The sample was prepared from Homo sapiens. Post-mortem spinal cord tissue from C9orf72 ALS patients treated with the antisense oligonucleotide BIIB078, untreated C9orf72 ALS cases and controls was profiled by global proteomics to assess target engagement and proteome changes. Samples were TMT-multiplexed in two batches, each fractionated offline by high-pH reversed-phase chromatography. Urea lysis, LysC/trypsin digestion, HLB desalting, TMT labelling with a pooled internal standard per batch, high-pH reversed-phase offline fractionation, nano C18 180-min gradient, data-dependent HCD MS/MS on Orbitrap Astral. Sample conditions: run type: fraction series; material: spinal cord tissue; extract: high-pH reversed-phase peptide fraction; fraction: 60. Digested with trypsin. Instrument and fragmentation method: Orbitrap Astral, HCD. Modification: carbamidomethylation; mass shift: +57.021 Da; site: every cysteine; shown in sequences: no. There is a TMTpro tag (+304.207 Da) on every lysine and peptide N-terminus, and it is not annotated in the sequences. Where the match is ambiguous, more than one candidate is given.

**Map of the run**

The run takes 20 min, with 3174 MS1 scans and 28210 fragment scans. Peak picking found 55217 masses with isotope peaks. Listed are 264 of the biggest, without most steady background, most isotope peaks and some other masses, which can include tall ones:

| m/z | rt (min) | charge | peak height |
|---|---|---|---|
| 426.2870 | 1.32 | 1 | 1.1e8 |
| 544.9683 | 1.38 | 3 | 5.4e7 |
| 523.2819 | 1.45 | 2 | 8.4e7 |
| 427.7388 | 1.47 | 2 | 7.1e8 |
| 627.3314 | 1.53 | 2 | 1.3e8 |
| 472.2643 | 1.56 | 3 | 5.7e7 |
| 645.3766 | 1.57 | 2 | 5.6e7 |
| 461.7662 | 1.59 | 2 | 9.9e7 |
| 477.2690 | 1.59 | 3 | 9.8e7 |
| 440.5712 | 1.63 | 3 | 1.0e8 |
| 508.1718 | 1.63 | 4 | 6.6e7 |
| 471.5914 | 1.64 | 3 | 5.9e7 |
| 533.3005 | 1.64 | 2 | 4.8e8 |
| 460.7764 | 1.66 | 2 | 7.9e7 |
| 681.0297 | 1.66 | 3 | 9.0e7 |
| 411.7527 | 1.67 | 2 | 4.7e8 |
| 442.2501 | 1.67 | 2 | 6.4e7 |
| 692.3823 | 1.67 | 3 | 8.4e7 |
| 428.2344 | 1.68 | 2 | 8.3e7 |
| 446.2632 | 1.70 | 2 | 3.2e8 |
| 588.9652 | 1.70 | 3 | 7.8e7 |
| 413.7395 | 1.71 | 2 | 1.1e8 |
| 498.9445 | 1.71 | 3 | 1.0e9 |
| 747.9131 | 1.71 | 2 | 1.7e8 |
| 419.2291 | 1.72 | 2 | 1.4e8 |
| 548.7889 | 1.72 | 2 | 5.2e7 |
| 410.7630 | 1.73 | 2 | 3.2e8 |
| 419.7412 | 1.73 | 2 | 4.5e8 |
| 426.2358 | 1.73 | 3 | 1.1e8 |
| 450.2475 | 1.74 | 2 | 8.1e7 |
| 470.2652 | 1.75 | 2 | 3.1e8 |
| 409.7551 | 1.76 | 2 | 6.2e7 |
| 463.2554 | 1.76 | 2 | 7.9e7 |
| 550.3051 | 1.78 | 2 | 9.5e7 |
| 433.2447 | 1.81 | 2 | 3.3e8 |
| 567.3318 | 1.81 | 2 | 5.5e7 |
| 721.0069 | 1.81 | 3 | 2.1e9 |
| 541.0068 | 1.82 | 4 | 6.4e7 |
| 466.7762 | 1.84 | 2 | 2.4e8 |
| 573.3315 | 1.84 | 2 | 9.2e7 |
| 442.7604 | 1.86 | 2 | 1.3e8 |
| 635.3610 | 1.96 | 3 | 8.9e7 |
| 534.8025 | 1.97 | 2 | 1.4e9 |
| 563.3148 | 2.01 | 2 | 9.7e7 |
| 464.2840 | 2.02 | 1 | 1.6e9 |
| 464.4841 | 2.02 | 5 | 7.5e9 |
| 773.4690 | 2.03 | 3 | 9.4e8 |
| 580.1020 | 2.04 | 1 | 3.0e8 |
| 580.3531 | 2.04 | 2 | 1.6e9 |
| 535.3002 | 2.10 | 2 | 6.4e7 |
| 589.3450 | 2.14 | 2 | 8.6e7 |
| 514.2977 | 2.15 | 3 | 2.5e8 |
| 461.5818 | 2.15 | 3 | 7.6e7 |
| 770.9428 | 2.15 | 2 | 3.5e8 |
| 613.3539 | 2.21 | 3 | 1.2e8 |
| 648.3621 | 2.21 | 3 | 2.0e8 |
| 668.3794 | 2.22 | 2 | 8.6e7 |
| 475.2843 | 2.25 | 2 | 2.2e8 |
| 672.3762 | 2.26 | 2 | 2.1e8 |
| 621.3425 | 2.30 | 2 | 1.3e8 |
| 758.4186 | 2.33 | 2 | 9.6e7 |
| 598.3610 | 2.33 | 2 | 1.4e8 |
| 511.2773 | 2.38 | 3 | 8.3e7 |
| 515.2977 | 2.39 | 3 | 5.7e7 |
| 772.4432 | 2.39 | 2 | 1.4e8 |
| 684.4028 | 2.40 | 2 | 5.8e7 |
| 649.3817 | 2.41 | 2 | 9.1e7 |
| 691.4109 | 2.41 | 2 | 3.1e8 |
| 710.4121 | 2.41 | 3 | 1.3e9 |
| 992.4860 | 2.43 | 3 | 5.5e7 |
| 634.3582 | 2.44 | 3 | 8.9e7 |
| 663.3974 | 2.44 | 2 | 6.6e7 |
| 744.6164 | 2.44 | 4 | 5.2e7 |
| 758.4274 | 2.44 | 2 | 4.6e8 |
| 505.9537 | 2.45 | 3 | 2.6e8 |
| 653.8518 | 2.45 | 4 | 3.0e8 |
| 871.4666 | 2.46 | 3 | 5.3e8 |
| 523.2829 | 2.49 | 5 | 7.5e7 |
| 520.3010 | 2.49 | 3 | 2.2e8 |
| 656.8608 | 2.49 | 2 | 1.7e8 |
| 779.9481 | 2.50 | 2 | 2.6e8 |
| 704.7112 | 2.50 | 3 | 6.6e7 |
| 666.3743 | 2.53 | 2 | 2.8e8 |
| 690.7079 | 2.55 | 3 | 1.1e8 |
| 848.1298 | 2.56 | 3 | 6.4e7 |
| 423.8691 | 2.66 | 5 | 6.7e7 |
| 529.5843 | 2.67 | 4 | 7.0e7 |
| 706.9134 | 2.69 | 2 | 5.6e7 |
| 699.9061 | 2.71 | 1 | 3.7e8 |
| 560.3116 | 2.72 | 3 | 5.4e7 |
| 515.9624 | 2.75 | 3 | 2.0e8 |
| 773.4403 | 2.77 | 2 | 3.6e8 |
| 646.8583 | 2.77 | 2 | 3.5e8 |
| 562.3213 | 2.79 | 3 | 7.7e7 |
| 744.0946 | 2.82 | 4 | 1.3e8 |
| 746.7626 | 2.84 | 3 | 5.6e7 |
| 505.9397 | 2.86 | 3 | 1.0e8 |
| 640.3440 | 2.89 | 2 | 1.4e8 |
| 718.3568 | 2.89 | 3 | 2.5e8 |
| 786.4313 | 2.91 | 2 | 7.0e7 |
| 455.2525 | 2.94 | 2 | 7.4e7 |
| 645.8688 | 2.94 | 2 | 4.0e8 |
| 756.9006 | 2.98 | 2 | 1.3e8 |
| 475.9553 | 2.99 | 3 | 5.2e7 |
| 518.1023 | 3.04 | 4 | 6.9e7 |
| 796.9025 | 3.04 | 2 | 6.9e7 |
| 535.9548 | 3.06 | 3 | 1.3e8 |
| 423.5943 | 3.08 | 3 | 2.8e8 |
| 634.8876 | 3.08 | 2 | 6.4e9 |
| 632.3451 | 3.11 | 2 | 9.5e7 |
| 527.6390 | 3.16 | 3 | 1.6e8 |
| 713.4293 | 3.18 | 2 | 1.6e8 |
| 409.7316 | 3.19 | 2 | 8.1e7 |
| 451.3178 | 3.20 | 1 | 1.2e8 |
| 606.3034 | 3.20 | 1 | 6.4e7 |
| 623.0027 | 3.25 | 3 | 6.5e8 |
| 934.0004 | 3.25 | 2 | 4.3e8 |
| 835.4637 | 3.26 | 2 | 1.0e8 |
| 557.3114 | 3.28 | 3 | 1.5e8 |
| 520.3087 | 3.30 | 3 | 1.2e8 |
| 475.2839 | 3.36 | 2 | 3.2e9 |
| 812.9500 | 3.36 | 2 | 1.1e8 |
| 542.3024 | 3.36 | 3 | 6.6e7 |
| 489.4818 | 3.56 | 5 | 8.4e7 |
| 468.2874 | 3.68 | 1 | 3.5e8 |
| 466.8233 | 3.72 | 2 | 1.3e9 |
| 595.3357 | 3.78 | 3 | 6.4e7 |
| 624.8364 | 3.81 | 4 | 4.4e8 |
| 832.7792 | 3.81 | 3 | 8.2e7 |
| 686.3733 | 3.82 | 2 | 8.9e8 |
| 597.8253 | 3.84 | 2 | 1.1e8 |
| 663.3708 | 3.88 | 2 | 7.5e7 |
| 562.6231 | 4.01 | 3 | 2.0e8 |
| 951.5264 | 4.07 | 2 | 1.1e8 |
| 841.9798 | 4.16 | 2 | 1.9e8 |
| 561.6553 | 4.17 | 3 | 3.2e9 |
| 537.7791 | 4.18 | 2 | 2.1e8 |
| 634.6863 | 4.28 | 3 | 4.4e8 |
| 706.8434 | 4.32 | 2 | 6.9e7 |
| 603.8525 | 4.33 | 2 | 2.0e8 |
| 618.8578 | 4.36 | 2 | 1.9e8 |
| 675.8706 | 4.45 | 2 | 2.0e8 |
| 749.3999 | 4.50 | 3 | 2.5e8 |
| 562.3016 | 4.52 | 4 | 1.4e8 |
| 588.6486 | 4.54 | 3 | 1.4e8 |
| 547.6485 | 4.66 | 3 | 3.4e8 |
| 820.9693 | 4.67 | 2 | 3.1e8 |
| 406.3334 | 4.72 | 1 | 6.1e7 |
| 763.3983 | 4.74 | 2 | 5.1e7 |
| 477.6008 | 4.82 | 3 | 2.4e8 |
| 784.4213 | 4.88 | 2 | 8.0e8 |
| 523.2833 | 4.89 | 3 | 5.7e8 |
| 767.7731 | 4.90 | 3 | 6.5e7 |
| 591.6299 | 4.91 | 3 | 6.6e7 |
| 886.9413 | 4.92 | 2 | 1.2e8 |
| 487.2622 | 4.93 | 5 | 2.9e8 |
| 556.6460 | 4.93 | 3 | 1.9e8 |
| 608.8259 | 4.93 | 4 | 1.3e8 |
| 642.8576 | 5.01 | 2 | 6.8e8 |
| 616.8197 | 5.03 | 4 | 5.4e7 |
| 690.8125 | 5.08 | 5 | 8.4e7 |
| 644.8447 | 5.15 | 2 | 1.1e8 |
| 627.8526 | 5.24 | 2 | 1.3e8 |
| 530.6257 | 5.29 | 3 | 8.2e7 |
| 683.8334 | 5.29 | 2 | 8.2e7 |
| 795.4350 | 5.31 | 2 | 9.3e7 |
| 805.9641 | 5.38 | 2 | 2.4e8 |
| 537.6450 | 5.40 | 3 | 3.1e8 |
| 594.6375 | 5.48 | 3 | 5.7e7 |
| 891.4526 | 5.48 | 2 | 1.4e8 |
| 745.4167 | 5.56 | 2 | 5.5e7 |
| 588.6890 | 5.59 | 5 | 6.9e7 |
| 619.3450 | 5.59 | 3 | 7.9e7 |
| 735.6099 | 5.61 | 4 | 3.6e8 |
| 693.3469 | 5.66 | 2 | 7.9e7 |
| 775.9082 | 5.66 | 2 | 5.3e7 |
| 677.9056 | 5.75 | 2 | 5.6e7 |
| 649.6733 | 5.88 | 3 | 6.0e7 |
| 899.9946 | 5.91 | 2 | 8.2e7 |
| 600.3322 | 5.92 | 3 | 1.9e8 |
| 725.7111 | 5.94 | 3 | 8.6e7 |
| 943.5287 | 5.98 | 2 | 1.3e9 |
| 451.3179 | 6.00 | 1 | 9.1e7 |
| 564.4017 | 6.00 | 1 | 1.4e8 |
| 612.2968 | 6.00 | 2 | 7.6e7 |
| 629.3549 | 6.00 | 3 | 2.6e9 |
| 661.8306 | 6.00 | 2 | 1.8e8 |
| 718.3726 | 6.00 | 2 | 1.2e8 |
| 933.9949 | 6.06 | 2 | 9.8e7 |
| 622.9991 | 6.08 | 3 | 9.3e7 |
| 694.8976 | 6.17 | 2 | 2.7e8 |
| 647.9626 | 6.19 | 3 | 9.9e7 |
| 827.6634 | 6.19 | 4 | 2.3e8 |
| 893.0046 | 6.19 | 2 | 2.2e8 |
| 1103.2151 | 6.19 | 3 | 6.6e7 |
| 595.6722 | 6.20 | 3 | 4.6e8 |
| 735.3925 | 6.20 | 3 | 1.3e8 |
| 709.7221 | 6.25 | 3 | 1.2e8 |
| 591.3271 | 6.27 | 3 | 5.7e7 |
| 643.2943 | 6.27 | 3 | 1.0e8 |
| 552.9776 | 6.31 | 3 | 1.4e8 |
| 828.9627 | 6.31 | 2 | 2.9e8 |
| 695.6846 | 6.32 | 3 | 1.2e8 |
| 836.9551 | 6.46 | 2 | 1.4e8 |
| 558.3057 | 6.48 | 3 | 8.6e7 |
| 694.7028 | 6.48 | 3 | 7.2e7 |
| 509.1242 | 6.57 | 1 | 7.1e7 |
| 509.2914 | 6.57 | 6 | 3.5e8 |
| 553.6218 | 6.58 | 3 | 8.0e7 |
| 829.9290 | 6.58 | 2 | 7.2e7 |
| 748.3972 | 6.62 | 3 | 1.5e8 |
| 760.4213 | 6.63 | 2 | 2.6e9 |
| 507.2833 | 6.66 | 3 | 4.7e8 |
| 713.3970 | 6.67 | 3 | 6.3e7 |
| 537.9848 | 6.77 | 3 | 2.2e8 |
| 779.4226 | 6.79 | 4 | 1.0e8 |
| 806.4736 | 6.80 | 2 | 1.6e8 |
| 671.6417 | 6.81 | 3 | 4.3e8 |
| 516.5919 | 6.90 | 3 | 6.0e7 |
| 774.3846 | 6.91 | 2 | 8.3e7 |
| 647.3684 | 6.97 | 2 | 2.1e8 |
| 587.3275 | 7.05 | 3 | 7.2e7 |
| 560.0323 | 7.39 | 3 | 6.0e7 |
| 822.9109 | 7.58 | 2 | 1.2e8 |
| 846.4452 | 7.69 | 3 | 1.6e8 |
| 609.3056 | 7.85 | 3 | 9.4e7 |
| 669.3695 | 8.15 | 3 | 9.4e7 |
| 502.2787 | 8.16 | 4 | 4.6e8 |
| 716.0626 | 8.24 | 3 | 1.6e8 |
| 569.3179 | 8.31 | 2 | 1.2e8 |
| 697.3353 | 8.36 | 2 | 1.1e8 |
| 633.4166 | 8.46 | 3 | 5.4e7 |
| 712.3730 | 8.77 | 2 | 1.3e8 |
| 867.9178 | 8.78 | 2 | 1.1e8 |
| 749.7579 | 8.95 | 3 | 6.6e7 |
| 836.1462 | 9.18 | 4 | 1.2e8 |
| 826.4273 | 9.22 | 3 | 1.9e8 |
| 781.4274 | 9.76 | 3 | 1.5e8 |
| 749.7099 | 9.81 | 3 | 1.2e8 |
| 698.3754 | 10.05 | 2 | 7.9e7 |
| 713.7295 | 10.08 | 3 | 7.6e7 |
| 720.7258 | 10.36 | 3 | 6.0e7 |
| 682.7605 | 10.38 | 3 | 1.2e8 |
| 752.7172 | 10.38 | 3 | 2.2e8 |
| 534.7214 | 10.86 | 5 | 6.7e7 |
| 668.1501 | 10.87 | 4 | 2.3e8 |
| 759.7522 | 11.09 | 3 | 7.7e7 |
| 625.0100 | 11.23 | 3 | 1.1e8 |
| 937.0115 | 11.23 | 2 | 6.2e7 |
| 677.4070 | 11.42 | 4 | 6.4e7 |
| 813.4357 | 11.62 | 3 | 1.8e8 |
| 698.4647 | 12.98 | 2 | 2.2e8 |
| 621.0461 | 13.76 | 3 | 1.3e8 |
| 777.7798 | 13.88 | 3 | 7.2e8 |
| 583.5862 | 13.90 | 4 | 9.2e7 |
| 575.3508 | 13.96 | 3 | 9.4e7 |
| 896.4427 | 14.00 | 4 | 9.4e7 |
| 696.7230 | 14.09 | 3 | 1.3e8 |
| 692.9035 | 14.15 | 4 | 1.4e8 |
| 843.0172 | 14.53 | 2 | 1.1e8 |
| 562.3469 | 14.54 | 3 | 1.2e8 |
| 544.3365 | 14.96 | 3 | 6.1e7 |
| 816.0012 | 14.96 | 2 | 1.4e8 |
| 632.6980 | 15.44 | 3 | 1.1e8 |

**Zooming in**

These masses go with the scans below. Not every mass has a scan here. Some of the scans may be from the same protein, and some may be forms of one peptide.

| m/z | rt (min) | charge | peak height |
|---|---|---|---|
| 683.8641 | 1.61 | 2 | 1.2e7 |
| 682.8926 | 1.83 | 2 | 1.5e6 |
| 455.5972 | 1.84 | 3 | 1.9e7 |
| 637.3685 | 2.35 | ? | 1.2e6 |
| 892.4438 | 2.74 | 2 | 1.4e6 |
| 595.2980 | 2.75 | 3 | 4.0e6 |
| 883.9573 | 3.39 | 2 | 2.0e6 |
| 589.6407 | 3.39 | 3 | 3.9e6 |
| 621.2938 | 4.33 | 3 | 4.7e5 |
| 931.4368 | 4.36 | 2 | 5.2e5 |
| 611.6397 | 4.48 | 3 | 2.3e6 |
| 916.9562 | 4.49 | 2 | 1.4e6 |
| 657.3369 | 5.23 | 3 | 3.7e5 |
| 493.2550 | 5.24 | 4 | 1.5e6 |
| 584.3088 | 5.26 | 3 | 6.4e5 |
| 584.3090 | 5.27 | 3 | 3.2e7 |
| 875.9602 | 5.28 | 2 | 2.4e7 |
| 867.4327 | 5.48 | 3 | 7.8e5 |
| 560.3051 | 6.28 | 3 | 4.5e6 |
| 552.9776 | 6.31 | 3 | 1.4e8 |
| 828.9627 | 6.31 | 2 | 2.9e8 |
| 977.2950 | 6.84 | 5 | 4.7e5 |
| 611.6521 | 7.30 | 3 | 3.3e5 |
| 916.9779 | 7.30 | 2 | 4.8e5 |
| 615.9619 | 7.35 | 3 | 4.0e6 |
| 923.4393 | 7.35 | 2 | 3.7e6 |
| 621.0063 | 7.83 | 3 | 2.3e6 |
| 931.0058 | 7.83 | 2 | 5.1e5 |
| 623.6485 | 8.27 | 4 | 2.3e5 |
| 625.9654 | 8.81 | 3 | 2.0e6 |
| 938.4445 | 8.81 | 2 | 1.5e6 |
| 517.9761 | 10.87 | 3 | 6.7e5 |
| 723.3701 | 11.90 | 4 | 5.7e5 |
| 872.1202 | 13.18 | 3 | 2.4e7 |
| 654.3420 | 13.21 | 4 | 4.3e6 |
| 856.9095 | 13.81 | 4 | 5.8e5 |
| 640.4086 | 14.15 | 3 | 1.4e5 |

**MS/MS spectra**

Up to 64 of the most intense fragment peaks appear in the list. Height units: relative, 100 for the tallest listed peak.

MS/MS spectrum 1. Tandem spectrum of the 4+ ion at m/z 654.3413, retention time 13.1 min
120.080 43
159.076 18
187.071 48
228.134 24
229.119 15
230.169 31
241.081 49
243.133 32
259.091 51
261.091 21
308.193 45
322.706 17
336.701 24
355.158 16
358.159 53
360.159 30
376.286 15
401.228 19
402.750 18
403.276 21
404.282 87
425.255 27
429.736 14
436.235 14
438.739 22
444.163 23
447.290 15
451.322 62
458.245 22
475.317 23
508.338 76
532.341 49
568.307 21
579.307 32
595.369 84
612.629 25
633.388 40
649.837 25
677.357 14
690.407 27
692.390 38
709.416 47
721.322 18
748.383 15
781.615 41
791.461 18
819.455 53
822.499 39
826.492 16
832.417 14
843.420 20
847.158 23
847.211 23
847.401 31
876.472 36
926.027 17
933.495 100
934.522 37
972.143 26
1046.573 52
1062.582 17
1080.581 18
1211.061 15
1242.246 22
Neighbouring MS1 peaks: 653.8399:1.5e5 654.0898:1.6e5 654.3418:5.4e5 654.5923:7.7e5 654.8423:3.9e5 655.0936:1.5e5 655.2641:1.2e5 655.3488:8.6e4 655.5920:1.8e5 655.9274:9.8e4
Ranked matches:
- VAGTGEGGLEEMVEELNSGK (confident)
Annotation: 159.076 -> internal-GT; 187.071 -> internal-GE; 228.134 -> internal-LN; 229.119 -> internal-VE; 241.081 -> internal-EE-H2O; 243.133 -> internal-LE; 259.091 -> internal-EE; 261.091 -> internal-EM; 358.159 -> internal-VEE; 360.159 -> internal-EMV; 376.286 -> a1+; 402.750 -> y5-H2O++; 404.282 -> b1+; 451.322 -> y1+; 475.317 -> b2+; 508.338 -> y2+; 532.341 -> b3+; 595.369 -> y3+; 633.388 -> b4+; 649.837 -> precursor-H2O++++; 690.407 -> b5+; 692.390 -> y4-NH3+; 709.416 -> y4+; 791.461 -> a6+; 819.455 -> b6+; 822.499 -> y5+; 832.417 -> y12-H2O++; 876.472 -> b7+; 933.495 -> b8+; 934.522 -> y6-NH3+; 1046.573 -> b9+; 1062.582 -> y7-H2O+; 1080.581 -> y7+

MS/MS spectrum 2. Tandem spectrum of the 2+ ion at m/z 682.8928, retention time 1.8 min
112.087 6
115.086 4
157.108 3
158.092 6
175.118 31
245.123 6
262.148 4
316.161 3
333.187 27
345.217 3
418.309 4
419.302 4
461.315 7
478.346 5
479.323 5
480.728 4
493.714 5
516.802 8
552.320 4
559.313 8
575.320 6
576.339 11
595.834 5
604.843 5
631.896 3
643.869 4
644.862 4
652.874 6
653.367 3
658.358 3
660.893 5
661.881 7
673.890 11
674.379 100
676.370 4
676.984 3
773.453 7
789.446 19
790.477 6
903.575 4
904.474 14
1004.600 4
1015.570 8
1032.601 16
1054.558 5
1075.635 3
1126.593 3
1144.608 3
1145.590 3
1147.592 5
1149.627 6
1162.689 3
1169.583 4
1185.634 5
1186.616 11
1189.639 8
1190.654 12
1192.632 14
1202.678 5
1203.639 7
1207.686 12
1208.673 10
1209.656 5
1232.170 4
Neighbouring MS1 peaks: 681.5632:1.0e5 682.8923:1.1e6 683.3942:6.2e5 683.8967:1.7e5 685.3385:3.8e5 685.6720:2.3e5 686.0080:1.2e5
Ranked matches:
- RDITLEASR (confident)
Annotation: 112.087 -> immonium R-NH3; 157.108 -> y1-H2O+; 158.092 -> y1-NH3+; 175.118 -> y1+; 245.123 -> y2-NH3+; 262.148 -> y2+; 316.161 -> y3-NH3+; 333.187 -> y3+; 461.315 -> b1+; 516.802 -> b6++; 552.320 -> b7++; 559.313 -> b2-NH3+; 575.320 -> y5+; 576.339 -> b2+; 595.834 -> b8++; 658.358 -> y6-H2O+; 673.890 -> precursor-H2O++; 674.379 -> precursor-NH3++; 676.370 -> y6+; 773.453 -> b4-NH3+; 789.446 -> y7+; 790.477 -> b4+; 903.575 -> b5+; 904.474 -> y8+; 1004.600 -> a6+; 1015.570 -> b6-NH3+; 1032.601 -> b6+; 1190.654 -> b8+

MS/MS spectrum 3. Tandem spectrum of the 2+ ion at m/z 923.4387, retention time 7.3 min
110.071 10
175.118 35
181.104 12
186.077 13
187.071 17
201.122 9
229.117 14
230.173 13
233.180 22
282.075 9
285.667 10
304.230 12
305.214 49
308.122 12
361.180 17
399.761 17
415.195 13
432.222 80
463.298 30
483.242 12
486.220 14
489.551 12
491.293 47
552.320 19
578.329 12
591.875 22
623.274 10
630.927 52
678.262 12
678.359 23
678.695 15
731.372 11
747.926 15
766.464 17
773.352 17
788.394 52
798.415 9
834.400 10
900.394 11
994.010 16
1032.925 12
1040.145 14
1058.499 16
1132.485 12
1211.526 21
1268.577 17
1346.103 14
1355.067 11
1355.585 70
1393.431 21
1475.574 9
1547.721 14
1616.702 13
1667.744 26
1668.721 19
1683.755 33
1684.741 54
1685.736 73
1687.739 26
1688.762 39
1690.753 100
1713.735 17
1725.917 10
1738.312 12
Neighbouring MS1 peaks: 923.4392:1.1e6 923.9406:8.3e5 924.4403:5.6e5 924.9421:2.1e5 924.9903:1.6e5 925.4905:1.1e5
Ranked matches:
- WSGYMEGAVEAGER (confident)
Annotation: 175.118 -> y1+; 305.214 -> intact tag; 361.180 -> y3+; 415.195 -> y4-NH3+; 432.222 -> y4+; 463.298 -> a1+; 491.293 -> b1+; 578.329 -> b2+; 731.372 -> y7+; 788.394 -> y8+; 798.415 -> b4+; 900.394 -> y9-NH3+; 1058.499 -> b6+; 1211.526 -> y11+; 1268.577 -> y12+; 1355.585 -> y13+

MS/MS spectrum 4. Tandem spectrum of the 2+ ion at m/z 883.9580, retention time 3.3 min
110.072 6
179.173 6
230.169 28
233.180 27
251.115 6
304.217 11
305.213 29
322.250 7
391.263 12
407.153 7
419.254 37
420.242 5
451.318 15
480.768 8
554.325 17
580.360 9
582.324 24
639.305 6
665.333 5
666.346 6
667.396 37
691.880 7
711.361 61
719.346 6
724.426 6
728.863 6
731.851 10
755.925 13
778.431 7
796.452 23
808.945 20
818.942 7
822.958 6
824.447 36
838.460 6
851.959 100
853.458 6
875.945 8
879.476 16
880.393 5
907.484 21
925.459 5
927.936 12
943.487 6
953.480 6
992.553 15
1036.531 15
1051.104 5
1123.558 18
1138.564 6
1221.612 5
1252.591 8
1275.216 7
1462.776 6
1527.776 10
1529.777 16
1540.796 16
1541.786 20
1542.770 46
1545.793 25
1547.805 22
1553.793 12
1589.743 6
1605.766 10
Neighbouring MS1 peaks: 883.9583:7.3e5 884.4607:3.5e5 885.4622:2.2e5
Ranked matches:
- NYELM(ox)ESEK (confident)
Annotation: 305.213 -> intact tag; 391.263 -> a1+; 419.254 -> b1+; 451.318 -> y1+; 554.325 -> a2+; 580.360 -> y2+; 582.324 -> b2+; 667.396 -> y3+; 711.361 -> b3+; 778.431 -> y4-H2O+; 796.452 -> y4+; 824.447 -> b4+; 851.959 -> precursor-CH4SO++; 879.476 -> y5-CH4SO+; 907.484 -> b5-CH4SO+; 925.459 -> y5-H2O+; 943.487 -> y5+; 953.480 -> b5-H2O+; 992.553 -> y6-CH4SO+; 1036.531 -> b6-CH4SO+; 1123.558 -> b7-CH4SO+

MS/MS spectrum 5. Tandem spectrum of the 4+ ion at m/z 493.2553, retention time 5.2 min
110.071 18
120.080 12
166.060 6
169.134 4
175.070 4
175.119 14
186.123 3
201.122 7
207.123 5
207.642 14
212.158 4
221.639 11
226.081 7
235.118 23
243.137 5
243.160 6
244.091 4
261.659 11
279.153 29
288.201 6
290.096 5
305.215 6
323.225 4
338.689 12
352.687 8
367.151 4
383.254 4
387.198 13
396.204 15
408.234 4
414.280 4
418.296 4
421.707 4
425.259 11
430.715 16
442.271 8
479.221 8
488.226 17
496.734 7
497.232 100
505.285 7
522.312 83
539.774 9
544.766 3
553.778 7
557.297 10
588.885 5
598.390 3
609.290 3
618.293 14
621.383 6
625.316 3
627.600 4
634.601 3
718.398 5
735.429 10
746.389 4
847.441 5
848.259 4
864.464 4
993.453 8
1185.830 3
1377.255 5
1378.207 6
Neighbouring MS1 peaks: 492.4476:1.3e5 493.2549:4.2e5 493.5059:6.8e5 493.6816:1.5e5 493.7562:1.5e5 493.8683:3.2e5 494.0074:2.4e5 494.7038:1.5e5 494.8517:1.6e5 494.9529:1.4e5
Ranked matches:
- HDFSSDLENVPHLR (confident)
Annotation: 110.071 -> immonium H; 120.080 -> immonium F; 175.070 -> internal-SS; 175.119 -> y1+; 207.123 -> internal-PH-CO; 221.639 -> b1++; 226.081 -> internal-EN-H2O; 235.118 -> internal-PH; 244.091 -> internal-EN; 261.659 -> y4++; 279.153 -> b2++; 288.201 -> y2+; 290.096 -> internal-SSD; 305.215 -> intact tag; 352.687 -> b3++; 387.198 -> b4-H2O++; 396.204 -> b4++; 408.234 -> y3-NH3+; 414.280 -> a1+; 425.259 -> y3+; 430.715 -> b5-H2O++; 442.271 -> b1+; 488.226 -> b6-H2O++; 497.232 -> b6++; 505.285 -> y4-NH3+; 522.312 -> y4+; 544.766 -> b7-H2O++; 553.778 -> b7++; 557.297 -> b2+; 609.290 -> b8-H2O++; 618.293 -> b8++; 621.383 -> y5+; 625.316 -> y11-NH3++; 718.398 -> y6-NH3+; 735.429 -> y6+; 847.441 -> y7-NH3+; 864.464 -> y7+; 993.453 -> b6+

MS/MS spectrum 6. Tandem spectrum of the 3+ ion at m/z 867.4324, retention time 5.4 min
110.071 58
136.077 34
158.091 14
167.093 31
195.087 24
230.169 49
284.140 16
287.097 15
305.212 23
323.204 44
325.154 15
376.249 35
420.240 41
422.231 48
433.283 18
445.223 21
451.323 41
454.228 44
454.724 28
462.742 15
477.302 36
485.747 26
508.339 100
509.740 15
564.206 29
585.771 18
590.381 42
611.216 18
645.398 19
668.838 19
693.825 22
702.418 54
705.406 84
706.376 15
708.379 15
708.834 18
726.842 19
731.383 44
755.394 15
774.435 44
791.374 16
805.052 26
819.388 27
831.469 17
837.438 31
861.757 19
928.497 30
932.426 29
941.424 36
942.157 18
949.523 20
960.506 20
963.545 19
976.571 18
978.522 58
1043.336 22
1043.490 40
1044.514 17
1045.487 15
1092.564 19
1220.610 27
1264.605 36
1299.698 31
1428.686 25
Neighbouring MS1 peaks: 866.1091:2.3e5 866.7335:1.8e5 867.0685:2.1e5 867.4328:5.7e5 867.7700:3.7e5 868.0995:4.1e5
Ranked matches:
- ATLDCLNGDYNVEEGHGK (confident)
Annotation: 110.071 -> immonium H; 136.077 -> immonium Y; 287.097 -> internal-NGD; 305.212 -> intact tag; 323.204 -> y3++; 376.249 -> b1+; 451.323 -> y1+; 477.302 -> b2+; 508.339 -> y2+; 590.381 -> b3+; 645.398 -> y3+; 668.838 -> y9++; 702.418 -> y4+; 705.406 -> b4+; 831.469 -> y5+; 861.757 -> precursor-NH3+++; 960.506 -> y6+; 978.522 -> b6+; 1092.564 -> b7+; 1264.605 -> b9+

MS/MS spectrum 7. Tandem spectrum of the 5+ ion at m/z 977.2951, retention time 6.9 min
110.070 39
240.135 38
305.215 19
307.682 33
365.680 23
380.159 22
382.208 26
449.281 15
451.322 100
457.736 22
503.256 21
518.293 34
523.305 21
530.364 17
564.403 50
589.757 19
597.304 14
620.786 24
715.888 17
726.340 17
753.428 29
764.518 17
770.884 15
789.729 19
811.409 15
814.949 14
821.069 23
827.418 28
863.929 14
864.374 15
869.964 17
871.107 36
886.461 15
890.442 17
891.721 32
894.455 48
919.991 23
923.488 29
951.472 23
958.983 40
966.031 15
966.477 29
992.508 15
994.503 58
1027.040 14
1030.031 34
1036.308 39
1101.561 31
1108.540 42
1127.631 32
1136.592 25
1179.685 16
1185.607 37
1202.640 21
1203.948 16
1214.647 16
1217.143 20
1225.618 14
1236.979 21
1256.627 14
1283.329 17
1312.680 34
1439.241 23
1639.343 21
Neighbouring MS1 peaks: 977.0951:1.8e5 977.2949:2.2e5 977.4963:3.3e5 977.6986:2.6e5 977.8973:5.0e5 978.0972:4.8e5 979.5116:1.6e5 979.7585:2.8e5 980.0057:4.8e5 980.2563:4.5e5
Ranked matches: no reliable match

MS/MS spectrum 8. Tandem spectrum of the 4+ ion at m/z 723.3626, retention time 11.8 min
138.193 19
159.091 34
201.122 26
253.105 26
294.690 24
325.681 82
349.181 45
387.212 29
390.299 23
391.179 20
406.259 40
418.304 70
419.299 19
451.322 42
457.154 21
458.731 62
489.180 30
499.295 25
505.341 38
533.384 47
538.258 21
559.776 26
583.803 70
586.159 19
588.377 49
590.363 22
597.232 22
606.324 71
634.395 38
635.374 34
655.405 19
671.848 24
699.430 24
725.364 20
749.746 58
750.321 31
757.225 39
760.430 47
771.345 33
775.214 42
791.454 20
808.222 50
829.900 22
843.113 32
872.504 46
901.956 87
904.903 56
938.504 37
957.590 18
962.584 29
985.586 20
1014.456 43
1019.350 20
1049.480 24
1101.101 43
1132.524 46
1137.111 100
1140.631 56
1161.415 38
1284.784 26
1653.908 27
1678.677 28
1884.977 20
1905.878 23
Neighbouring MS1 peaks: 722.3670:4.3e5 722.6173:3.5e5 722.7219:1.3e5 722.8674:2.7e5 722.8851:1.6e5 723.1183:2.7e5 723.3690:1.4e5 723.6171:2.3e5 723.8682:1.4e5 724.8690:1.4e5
Ranked matches:
- IPLEDIPEDDDECSAWLHK (probable)
Annotation: 159.091 -> immonium W; 294.690 -> y2++; 390.299 -> a1+; 418.304 -> b1+; 451.322 -> y1+; 588.377 -> y2+; 725.364 -> y9++; 872.504 -> b5+; 904.903 -> y12++; 957.590 -> a6+; 985.586 -> b6+; 1905.878 -> y13+

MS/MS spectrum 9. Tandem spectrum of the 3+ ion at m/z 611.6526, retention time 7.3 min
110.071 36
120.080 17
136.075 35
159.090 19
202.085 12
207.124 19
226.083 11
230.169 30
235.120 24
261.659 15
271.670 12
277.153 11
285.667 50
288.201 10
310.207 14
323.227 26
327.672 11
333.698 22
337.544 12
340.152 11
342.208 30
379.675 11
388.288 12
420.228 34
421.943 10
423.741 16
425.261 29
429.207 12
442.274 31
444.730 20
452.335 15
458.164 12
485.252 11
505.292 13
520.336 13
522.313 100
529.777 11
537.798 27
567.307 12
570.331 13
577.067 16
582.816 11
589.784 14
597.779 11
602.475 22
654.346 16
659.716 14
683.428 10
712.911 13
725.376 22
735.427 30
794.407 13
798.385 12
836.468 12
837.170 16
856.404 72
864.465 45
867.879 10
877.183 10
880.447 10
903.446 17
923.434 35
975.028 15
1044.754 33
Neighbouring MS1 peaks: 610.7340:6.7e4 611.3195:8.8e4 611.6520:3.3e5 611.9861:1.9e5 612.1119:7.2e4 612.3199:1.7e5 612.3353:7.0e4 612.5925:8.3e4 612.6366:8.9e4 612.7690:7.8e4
Against scan 5, the neutral mass is about 137.06 Da lighter. Recurring here: that scan's y2+, y3+, y4+, y4++, y6+ and y7+. Moved by the same mass: that scan's b6+ to 856.404 (b5+ here).
Ranked matches:
- DFSSDLENVPHLR (confident)
Annotation: 110.071 -> immonium H; 120.080 -> immonium F; 261.659 -> y4++; 288.201 -> y2+; 425.261 -> y3+; 505.292 -> y4-NH3+; 522.313 -> y4+; 567.307 -> b2+; 654.346 -> b3+; 735.427 -> y6+; 856.404 -> b5+; 864.465 -> y7+

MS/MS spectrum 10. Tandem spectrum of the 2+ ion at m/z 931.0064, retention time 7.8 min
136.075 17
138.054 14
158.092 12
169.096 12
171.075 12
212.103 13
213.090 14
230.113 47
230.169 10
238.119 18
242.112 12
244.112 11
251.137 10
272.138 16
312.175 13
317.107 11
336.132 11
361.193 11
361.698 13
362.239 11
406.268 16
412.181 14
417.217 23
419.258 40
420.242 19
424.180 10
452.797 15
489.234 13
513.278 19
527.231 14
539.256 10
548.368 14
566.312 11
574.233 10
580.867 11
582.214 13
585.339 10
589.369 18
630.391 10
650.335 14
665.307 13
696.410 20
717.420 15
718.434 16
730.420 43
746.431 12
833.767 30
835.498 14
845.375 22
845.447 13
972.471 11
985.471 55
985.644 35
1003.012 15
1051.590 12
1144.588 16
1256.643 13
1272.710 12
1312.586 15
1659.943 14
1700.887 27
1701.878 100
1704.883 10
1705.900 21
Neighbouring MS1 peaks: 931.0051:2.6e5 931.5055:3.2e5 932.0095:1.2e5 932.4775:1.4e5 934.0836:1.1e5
Ranked matches:
- NVAQVAEDTVLQNR (probable)
Annotation: 158.092 -> y1-NH3+; 272.138 -> y2-NH3+; 417.217 -> y3+; 419.258 -> b1+; 513.278 -> y4-NH3+; 589.369 -> b3+; 717.420 -> b4+; 730.420 -> y6+; 845.447 -> y7+; 1144.588 -> y10+

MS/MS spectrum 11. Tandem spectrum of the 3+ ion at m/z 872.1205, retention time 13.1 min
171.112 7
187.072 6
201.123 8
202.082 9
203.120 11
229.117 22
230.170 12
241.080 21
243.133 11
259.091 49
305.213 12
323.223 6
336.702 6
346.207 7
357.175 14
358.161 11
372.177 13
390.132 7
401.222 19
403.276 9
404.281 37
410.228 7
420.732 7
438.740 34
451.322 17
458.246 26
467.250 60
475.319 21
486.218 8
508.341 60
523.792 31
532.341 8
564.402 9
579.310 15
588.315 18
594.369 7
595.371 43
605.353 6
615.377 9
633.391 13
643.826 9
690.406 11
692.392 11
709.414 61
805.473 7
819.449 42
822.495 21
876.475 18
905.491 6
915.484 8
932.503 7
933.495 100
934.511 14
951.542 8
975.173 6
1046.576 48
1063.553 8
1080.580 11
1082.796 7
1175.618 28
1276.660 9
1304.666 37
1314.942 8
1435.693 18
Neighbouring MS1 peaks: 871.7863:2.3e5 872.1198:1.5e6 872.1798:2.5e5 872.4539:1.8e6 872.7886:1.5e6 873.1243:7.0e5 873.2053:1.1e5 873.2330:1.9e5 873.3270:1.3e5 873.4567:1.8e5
The same neutral mass as scan 1, at another charge and at about the same time. Recurring here: that scan's b8+, b9+, y1+, y2+, y3+, y4+, y5+ and y7+.
Ranked matches:
- VAGTGEGGLEEMVEELNSGK (confident)
Annotation: 171.112 -> internal-GL; 187.072 -> internal-GE; 201.123 -> internal-VE-CO; 202.082 -> internal-NS; 229.117 -> internal-VE; 241.080 -> internal-EE-H2O; 243.133 -> internal-LE; 259.091 -> internal-EE; 305.213 -> intact tag; 346.207 -> y4-H2O++; 357.175 -> internal-ELN; 358.161 -> internal-VEE; 372.177 -> internal-LEE; 390.132 -> internal-EEM; 404.281 -> b1+; 451.322 -> y1+; 475.319 -> b2+; 486.218 -> internal-EELN; 508.341 -> y2+; 532.341 -> b3+; 595.371 -> y3+; 615.377 -> b4-H2O+; 633.391 -> b4+; 690.406 -> b5+; 692.392 -> y4-NH3+; 709.414 -> y4+; 805.473 -> y5-NH3+; 819.449 -> b6+; 822.495 -> y5+; 876.475 -> b7+; 915.484 -> b8-H2O+; 933.495 -> b8+; 934.511 -> y6-NH3+; 951.542 -> y6+; 1046.576 -> b9+; 1063.553 -> y7-NH3+; 1080.580 -> y7+; 1175.618 -> b10+; 1276.660 -> a11+; 1304.666 -> b11+; 1435.693 -> b12+

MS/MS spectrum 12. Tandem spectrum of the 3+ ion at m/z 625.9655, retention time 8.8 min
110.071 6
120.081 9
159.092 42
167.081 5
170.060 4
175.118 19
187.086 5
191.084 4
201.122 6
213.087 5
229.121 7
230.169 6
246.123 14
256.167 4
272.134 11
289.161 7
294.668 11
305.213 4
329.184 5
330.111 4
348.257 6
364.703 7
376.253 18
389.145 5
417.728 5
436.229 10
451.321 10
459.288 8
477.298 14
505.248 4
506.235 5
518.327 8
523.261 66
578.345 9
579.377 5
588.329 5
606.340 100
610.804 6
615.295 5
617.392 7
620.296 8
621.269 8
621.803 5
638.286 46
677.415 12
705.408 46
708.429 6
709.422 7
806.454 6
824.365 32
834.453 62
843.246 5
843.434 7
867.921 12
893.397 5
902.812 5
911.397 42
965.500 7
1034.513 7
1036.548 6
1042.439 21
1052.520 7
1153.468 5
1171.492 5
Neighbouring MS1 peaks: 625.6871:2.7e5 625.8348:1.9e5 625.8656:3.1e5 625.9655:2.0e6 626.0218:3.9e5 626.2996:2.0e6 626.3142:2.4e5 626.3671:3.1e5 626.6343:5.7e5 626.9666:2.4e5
Ranked matches:
- ATEVEMSWDSFNR (confident)
Annotation: 120.081 -> immonium F; 159.092 -> immonium W; 175.118 -> y1+; 272.134 -> y2-NH3+; 289.161 -> y2+; 305.213 -> intact tag; 348.257 -> a1+; 376.253 -> b1+; 389.145 -> internal-SWD; 436.229 -> y3+; 459.288 -> b2-H2O+; 477.298 -> b2+; 505.248 -> y4-H2O+; 506.235 -> y4-NH3+; 523.261 -> y4+; 578.345 -> a3+; 588.329 -> b3-H2O+; 606.340 -> b3+; 620.296 -> precursor-NH3+++; 638.286 -> y5+; 677.415 -> a4+; 705.408 -> b4+; 806.454 -> a5+; 824.365 -> y6+; 834.453 -> b5+; 911.397 -> y7+; 965.500 -> b6+; 1034.513 -> b7-H2O+; 1042.439 -> y8+; 1052.520 -> b7+; 1153.468 -> y9-H2O+

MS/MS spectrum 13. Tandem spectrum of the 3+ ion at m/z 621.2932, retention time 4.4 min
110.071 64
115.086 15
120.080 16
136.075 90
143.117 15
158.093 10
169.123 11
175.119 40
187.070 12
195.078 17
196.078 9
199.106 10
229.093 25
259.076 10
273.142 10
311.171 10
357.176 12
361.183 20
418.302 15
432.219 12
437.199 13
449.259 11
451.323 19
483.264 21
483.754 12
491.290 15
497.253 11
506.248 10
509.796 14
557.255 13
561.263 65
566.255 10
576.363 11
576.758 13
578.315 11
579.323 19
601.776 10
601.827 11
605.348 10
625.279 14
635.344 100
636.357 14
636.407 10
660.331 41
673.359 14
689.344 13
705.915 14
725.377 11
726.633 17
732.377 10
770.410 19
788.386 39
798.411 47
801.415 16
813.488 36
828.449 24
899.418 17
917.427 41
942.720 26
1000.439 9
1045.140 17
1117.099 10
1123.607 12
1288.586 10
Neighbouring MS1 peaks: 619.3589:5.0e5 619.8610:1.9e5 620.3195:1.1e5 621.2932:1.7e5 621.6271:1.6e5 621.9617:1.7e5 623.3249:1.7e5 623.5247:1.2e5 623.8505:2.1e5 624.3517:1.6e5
Relative to scan 3, this peptide measures about 15.99 Da heavier. Shared peaks include that scan's b1+, b2+, b4+, y1+, y3+, y4+ and y8+.
Ranked matches:
- WSGYM(ox)EGAVEAGER (confident)
Annotation: 136.075 -> immonium Y; 158.093 -> y1-NH3+; 175.119 -> y1+; 187.070 -> internal-EG; 357.176 -> y7-H2O++; 361.183 -> y3+; 432.219 -> y4+; 491.290 -> b1+; 561.263 -> y5+; 578.315 -> b2+; 635.344 -> b3+; 660.331 -> y6+; 770.410 -> a4+; 788.386 -> y8+; 798.411 -> b4+; 899.418 -> y9-H2O+; 917.427 -> y9+

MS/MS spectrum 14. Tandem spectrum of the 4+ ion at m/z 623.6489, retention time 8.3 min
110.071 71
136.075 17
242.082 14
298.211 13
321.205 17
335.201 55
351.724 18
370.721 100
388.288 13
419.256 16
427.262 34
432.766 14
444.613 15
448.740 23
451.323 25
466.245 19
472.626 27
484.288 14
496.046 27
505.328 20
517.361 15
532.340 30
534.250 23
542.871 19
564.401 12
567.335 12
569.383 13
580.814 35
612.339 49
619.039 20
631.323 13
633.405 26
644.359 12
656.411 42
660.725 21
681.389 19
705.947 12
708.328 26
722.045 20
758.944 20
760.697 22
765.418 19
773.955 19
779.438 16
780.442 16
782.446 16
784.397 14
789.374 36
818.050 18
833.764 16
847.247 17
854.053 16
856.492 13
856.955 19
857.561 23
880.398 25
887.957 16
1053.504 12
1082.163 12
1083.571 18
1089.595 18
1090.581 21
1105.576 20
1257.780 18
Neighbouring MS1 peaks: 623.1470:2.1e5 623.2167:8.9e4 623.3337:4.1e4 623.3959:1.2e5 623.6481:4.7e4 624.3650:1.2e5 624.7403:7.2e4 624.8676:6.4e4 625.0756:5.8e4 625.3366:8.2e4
Ranked matches:
- NLHALILVNNKISK as its M+2 isotope (confident)
Annotation: 110.071 -> immonium H; 298.211 -> internal-ALI; 335.201 -> b3++; 370.721 -> b4++; 419.256 -> b1+; 427.262 -> b5++; 451.323 -> y1+; 532.340 -> b2+; 656.411 -> y6++; 705.947 -> y7++

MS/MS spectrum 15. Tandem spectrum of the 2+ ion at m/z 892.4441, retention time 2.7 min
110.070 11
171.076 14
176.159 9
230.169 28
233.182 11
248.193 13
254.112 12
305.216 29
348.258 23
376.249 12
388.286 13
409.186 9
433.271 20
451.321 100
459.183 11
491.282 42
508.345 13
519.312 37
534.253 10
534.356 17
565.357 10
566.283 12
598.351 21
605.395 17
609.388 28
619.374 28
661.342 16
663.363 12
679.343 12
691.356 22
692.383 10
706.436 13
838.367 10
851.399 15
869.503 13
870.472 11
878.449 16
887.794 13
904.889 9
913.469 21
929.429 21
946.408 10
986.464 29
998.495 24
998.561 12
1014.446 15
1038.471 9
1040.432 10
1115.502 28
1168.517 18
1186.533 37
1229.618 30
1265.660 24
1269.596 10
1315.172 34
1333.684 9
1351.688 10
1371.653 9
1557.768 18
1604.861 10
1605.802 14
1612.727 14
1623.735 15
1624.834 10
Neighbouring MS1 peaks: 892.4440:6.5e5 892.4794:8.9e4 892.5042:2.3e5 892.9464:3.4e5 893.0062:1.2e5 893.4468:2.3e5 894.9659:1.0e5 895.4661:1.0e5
Ranked matches:
- ADAECYTAM(ox)K (confident)
Annotation: 305.216 -> intact tag; 348.258 -> a1+; 376.249 -> b1+; 451.321 -> y1+; 491.282 -> b2+; 534.356 -> y2-CH4SO+; 598.351 -> y2+; 605.395 -> y3-CH4SO+; 663.363 -> a4+; 691.356 -> b4+; 706.436 -> y4-CH4SO+; 851.399 -> b5+; 869.503 -> y5-CH4SO+; 1014.446 -> b6+; 1115.502 -> b7+; 1168.517 -> b8-H2O+; 1186.533 -> b8+; 1229.618 -> y8-CH4SO+

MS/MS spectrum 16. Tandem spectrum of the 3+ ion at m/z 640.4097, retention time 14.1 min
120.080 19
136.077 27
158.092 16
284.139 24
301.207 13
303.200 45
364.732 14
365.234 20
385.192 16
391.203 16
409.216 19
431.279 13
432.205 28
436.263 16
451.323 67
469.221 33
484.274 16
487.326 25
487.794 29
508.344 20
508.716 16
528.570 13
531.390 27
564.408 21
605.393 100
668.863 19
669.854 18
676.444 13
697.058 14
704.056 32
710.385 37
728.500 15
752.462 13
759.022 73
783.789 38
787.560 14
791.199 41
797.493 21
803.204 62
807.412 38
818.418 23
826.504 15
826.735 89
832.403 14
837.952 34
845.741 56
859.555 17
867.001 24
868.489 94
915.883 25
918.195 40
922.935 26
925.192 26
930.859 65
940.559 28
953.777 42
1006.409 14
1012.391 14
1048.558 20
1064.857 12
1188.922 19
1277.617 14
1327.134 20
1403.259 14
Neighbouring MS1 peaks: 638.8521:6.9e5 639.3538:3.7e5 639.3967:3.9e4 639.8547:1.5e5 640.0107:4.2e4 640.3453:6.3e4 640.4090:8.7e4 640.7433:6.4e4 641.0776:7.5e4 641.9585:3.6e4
Ranked matches:
- ILNTLLSPAQLK (possible)
Annotation: 451.323 -> y1+; 531.390 -> b2+; 564.408 -> y2+; 859.555 -> b5+

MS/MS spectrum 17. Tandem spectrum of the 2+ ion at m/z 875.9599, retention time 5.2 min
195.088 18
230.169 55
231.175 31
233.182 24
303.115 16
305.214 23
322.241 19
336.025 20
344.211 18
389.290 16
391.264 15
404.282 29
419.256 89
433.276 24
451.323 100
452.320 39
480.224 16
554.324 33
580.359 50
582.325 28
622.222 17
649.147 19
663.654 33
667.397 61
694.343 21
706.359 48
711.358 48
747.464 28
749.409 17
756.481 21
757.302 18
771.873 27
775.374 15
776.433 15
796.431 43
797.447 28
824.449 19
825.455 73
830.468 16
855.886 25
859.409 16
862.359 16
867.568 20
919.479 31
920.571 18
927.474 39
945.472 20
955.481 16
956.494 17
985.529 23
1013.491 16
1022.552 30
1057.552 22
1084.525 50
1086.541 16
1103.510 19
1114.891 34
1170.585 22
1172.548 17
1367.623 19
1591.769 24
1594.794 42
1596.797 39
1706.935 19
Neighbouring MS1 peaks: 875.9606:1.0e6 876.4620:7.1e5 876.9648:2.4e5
Compared with scan 4, this peptide measures about 16.00 Da lighter. The peaks in common include that scan's b1+, b2+, b3+, b4+, y1+, y2+ and y3+. Shifted by that mass: scan 4's y5+ to 927.474.
Ranked matches:
- NYELMESEK (confident)
Annotation: 305.214 -> intact tag; 391.264 -> a1+; 419.256 -> b1+; 451.323 -> y1+; 554.324 -> a2+; 580.359 -> y2+; 582.325 -> b2+; 667.397 -> y3+; 694.343 -> b3-NH3+; 711.358 -> b3+; 796.431 -> y4+; 824.449 -> b4+; 927.474 -> y5+; 955.481 -> b5+; 1022.552 -> y6-H2O+; 1084.525 -> b6+

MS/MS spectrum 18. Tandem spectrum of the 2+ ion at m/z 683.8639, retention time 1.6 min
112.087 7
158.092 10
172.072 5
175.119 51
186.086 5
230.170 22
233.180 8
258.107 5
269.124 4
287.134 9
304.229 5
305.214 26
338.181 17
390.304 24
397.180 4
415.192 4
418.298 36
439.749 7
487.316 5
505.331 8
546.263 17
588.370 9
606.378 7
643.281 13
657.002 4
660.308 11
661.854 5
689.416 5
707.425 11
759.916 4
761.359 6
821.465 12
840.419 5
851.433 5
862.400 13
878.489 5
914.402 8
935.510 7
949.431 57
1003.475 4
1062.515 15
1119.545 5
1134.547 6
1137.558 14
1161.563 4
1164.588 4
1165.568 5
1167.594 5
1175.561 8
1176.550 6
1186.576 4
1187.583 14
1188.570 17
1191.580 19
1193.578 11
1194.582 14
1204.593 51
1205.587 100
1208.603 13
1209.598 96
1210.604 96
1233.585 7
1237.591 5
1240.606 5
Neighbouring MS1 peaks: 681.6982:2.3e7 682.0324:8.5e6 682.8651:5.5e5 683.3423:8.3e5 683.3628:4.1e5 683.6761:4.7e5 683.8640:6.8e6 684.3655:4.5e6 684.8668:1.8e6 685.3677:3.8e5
Ranked matches:
- ISTTNGGQER (confident)
Annotation: 112.087 -> immonium R-NH3; 158.092 -> y1-NH3+; 175.119 -> y1+; 287.134 -> y2-NH3+; 305.214 -> intact tag; 390.304 -> a1+; 415.192 -> y3-NH3+; 418.298 -> b1+; 487.316 -> b2-H2O+; 505.331 -> b2+; 546.263 -> y5+; 588.370 -> b3-H2O+; 606.378 -> b3+; 643.281 -> y6-NH3+; 660.308 -> y6+; 689.416 -> b4-H2O+; 707.425 -> b4+; 761.359 -> y7+; 821.465 -> b5+; 862.400 -> y8+; 878.489 -> b6+; 935.510 -> b7+; 949.431 -> y9+

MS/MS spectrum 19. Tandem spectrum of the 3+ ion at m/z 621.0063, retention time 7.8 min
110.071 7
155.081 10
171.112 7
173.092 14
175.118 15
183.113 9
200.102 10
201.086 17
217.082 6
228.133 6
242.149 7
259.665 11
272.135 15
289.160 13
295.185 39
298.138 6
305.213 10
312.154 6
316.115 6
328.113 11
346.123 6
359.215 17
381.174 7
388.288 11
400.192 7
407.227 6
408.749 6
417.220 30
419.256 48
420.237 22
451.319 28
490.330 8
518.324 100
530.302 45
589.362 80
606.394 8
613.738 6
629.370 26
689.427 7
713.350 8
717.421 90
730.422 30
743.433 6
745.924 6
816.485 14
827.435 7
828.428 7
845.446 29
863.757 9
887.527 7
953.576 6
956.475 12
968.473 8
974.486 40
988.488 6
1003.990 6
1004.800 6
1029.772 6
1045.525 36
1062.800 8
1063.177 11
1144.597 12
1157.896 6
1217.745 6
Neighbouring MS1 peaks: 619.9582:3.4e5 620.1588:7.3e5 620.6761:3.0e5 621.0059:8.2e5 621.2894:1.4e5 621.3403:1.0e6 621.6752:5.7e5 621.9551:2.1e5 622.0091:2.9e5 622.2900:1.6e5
Same neutral mass as scan 10, in a different charge state and at about the same time. Shared peaks include scan 10's b1+, b3+, b4+, y3+, y6+, y7+ and y10+.
Ranked matches:
- NVAQVAEDTVLQNR (confident)
Annotation: 171.112 -> internal-VA; 173.092 -> internal-AE-CO; 175.118 -> y1+; 200.102 -> internal-AQ; 201.086 -> internal-AE; 217.082 -> internal-DT; 228.133 -> internal-QV; 242.149 -> internal-LQ; 272.135 -> y2-NH3+; 289.160 -> y2+; 305.213 -> intact tag; 316.115 -> internal-AED; 328.113 -> internal-EDT-H2O; 346.123 -> internal-EDT; 400.192 -> y3-NH3+; 417.220 -> y3+; 419.256 -> b1+; 490.330 -> a2+; 518.324 -> b2+; 530.302 -> y4+; 589.362 -> b3+; 629.370 -> y5+; 689.427 -> a4+; 717.421 -> b4+; 730.422 -> y6+; 816.485 -> b5+; 827.435 -> y7-H2O+; 828.428 -> y7-NH3+; 845.446 -> y7+; 887.527 -> b6+; 956.475 -> y8-H2O+; 974.486 -> y8+; 1045.525 -> y9+; 1144.597 -> y10+

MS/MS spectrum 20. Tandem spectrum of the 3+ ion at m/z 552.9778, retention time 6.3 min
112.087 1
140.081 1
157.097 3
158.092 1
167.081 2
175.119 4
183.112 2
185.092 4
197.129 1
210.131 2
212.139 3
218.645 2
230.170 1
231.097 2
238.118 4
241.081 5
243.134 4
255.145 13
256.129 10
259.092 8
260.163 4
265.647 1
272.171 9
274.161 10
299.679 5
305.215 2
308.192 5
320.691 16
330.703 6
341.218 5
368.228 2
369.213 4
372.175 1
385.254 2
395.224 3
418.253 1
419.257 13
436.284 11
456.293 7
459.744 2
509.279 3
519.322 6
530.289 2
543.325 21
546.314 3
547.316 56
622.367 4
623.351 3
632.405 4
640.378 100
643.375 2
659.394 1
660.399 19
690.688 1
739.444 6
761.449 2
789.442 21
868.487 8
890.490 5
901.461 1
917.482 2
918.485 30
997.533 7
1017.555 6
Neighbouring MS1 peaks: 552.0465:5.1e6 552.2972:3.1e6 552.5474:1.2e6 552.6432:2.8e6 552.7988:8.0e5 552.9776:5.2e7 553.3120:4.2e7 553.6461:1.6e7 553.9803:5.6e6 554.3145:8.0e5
Ranked matches:
- NQLEEVPSALPR (confident)
Annotation: 112.087 -> immonium R-NH3; 157.097 -> internal-PS-CO; 158.092 -> y1-NH3+; 167.081 -> internal-PS-H2O; 175.119 -> y1+; 185.092 -> internal-PS; 197.129 -> internal-VP; 231.097 -> internal-EE-CO; 238.118 -> internal-PSA-H2O; 241.081 -> internal-EE-H2O; 243.134 -> internal-LE; 255.145 -> y2-NH3+; 256.129 -> internal-PSA; 259.092 -> internal-EE; 272.171 -> y2+; 305.215 -> intact tag; 320.691 -> y6++; 368.228 -> y3-NH3+; 369.213 -> internal-PSAL; 372.175 -> internal-LEE; 385.254 -> y3+; 419.257 -> b1+; 456.293 -> y4+; 519.322 -> a2+; 530.289 -> b2-NH3+; 543.325 -> y5+; 547.316 -> b2+; 622.367 -> y6-H2O+; 623.351 -> y6-NH3+; 632.405 -> a3+; 640.378 -> y6+; 643.375 -> b3-NH3+; 660.399 -> b3+; 739.444 -> y7+; 761.449 -> a4+; 789.442 -> b4+; 868.487 -> y8+; 890.490 -> a5+; 901.461 -> b5-NH3+; 918.485 -> b5+; 997.533 -> y9+; 1017.555 -> b6+

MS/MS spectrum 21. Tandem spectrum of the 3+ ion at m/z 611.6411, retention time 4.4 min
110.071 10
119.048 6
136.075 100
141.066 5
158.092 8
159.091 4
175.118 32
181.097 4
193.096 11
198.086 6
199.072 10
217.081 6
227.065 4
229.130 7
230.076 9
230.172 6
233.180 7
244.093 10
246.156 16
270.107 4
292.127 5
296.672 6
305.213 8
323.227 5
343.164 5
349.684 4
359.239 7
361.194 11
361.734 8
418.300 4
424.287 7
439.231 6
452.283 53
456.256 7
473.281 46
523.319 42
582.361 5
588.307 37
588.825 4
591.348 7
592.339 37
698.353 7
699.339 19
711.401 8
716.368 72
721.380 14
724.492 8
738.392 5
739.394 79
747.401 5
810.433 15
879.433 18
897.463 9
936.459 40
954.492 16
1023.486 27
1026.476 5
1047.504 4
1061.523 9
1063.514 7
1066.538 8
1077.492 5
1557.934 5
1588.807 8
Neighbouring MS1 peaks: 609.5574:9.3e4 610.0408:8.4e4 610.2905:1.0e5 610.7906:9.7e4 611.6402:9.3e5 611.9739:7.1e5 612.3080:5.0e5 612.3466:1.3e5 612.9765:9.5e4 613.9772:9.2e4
Ranked matches:
- FASEASGYQDNIAR (confident)
Annotation: 136.075 -> immonium Y; 158.092 -> y1-NH3+; 175.118 -> y1+; 199.072 -> internal-SE-H2O; 217.081 -> internal-SE; 229.130 -> y2-NH3+; 230.076 -> internal-DN; 244.093 -> internal-QD; 246.156 -> y2+; 292.127 -> internal-YQ; 305.213 -> intact tag; 343.164 -> internal-DNI; 349.684 -> y6-H2O++; 359.239 -> y3+; 424.287 -> a1+; 452.283 -> b1+; 456.256 -> y4-NH3+; 473.281 -> y4+; 523.319 -> b2+; 582.361 -> a3+; 588.307 -> y5+; 592.339 -> b3-H2O+; 698.353 -> y6-H2O+; 699.339 -> y6-NH3+; 711.401 -> a4+; 716.368 -> y6+; 721.380 -> b4-H2O+; 739.394 -> b4+; 810.433 -> b5+; 879.433 -> y7+; 897.463 -> b6+; 936.459 -> y8+; 954.492 -> b7+; 1023.486 -> y9+; 1077.492 -> y10-NH3+

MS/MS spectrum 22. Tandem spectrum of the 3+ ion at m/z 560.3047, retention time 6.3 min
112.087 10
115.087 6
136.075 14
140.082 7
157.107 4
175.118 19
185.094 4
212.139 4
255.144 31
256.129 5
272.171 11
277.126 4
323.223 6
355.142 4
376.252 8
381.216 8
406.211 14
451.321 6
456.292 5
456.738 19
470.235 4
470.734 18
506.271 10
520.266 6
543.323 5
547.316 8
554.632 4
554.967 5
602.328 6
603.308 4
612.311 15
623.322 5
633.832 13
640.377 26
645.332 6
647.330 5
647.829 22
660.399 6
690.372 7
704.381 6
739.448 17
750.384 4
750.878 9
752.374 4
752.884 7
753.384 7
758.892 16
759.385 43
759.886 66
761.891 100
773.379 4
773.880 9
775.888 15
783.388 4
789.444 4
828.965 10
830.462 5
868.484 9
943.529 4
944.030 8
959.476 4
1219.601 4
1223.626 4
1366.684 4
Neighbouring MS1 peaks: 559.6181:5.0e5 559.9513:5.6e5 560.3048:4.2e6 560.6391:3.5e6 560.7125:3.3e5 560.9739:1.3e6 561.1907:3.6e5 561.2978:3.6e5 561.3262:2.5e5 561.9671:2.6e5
Against scan 20, this peptide measures about 21.98 Da heavier. The peaks in common include that scan's b3+, y1+, y2+, y4+, y5+, y6+, y7+ and y8+.
Ranked matches:
- NQLEEVPSALPR plus a sodium ion in place of a proton (+21.982 Da), site not determined (probable)
Annotation: 112.087 -> immonium R-NH3; 157.107 -> y1-H2O+; 175.118 -> y1+; 255.144 -> y2-NH3+; 272.171 -> y2+; 456.292 -> y4+; 543.323 -> y5+; 547.316 -> b2+; 554.632 -> precursor-NH3+++; 554.967 -> precursor-NH3+++ 13C; 640.377 -> y6+; 660.399 -> b3+; 739.448 -> y7+; 868.484 -> y8+; 1223.626 -> b8+

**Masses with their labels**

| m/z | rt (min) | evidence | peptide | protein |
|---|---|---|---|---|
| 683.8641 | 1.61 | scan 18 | ISTTNGGQER | MAOB |
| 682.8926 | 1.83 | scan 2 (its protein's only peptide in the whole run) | RDITLEASR | PPP2R2A (rests on one peptide) |
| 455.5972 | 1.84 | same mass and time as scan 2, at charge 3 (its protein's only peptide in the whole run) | RDITLEASR | PPP2R2A (rests on one peptide) |
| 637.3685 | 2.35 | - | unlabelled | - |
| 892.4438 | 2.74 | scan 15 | ADAECYTAM(ox)K | ERLIN2 |
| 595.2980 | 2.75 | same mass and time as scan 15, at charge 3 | ADAECYTAM(ox)K | ERLIN2 |
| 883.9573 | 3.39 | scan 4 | NYELM(ox)ESEK | ERLIN2 |
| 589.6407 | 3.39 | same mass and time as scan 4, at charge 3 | NYELM(ox)ESEK | ERLIN2 |
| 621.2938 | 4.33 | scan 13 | WSGYM(ox)EGAVEAGER | MAOB (or a close relative) |
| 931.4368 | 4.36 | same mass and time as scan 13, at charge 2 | WSGYM(ox)EGAVEAGER | MAOB (or a close relative) |
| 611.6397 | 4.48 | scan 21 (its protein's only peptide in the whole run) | FASEASGYQDNIAR | DES (rests on one peptide) |
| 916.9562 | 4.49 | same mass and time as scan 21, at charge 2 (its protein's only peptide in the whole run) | FASEASGYQDNIAR | DES (rests on one peptide) |
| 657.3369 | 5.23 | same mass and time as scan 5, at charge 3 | HDFSSDLENVPHLR | PRELP |
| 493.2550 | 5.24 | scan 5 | HDFSSDLENVPHLR | PRELP |
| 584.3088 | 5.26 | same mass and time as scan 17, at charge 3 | NYELMESEK | ERLIN2 |
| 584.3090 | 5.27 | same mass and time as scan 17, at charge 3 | NYELMESEK | ERLIN2 |
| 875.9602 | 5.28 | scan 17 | NYELMESEK | ERLIN2 |
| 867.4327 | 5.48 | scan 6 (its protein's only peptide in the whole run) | ATLDCLNGDYNVEEGHGK | ADCY8 (rests on one peptide) |
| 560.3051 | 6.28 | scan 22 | NQLEEVPSALPR with a sodium ion in place of a proton (+21.982 Da); the site is not settled | PRELP |
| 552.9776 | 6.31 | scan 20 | NQLEEVPSALPR | PRELP |
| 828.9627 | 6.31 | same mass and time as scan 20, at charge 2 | NQLEEVPSALPR | PRELP |
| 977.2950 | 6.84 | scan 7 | unlabelled | - |
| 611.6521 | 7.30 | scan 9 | DFSSDLENVPHLR | PRELP |
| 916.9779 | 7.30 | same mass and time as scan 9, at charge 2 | DFSSDLENVPHLR | PRELP |
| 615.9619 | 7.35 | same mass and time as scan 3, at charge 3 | WSGYMEGAVEAGER | MAOB (or a close relative) |
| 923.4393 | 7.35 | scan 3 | WSGYMEGAVEAGER | MAOB (or a close relative) |
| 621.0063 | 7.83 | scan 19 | NVAQVAEDTVLQNR | TLN2 |
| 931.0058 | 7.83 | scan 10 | NVAQVAEDTVLQNR | TLN2 |
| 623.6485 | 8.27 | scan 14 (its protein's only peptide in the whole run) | NLHALILVNNKISK as its M+2 isotope | DCN (rests on one peptide) |
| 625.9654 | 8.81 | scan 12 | ATEVEMSWDSFNR | AVIL |
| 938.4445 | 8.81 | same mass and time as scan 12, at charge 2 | ATEVEMSWDSFNR | AVIL |
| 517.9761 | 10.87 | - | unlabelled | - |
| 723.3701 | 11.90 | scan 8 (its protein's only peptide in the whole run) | IPLEDIPEDDDECSAWLHK | AGPAT4 (rests on one peptide) |
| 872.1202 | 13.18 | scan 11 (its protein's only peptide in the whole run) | VAGTGEGGLEEMVEELNSGK | DBNL (rests on one peptide) |
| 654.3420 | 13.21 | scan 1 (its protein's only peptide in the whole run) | VAGTGEGGLEEMVEELNSGK | DBNL (rests on one peptide) |
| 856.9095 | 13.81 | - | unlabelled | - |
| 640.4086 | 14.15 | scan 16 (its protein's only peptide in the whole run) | ILNTLLSPAQLK (uncertain) | CARD6, if the peptide is right (rests on one peptide) |

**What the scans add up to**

- Scans 3, 13 and 18: 2 peptides of Amine oxidase [flavin-containing] B (MAOB, P27338). These scans cover residues 199-208 and 432-445 of its 520 residues. 1 of the peptides could also come from a close relative.
- Scans 4, 15 and 17: 2 peptides of Erlin-2 (ERLIN2, O94905). These scans cover residues 182-190 and 258-267 of its 339 residues.
- Scans 5, 9, 20 and 22: 3 peptides of Prolargin (PRELP, P51888). These scans cover residues 160-171 and 340-353 of its 382 residues.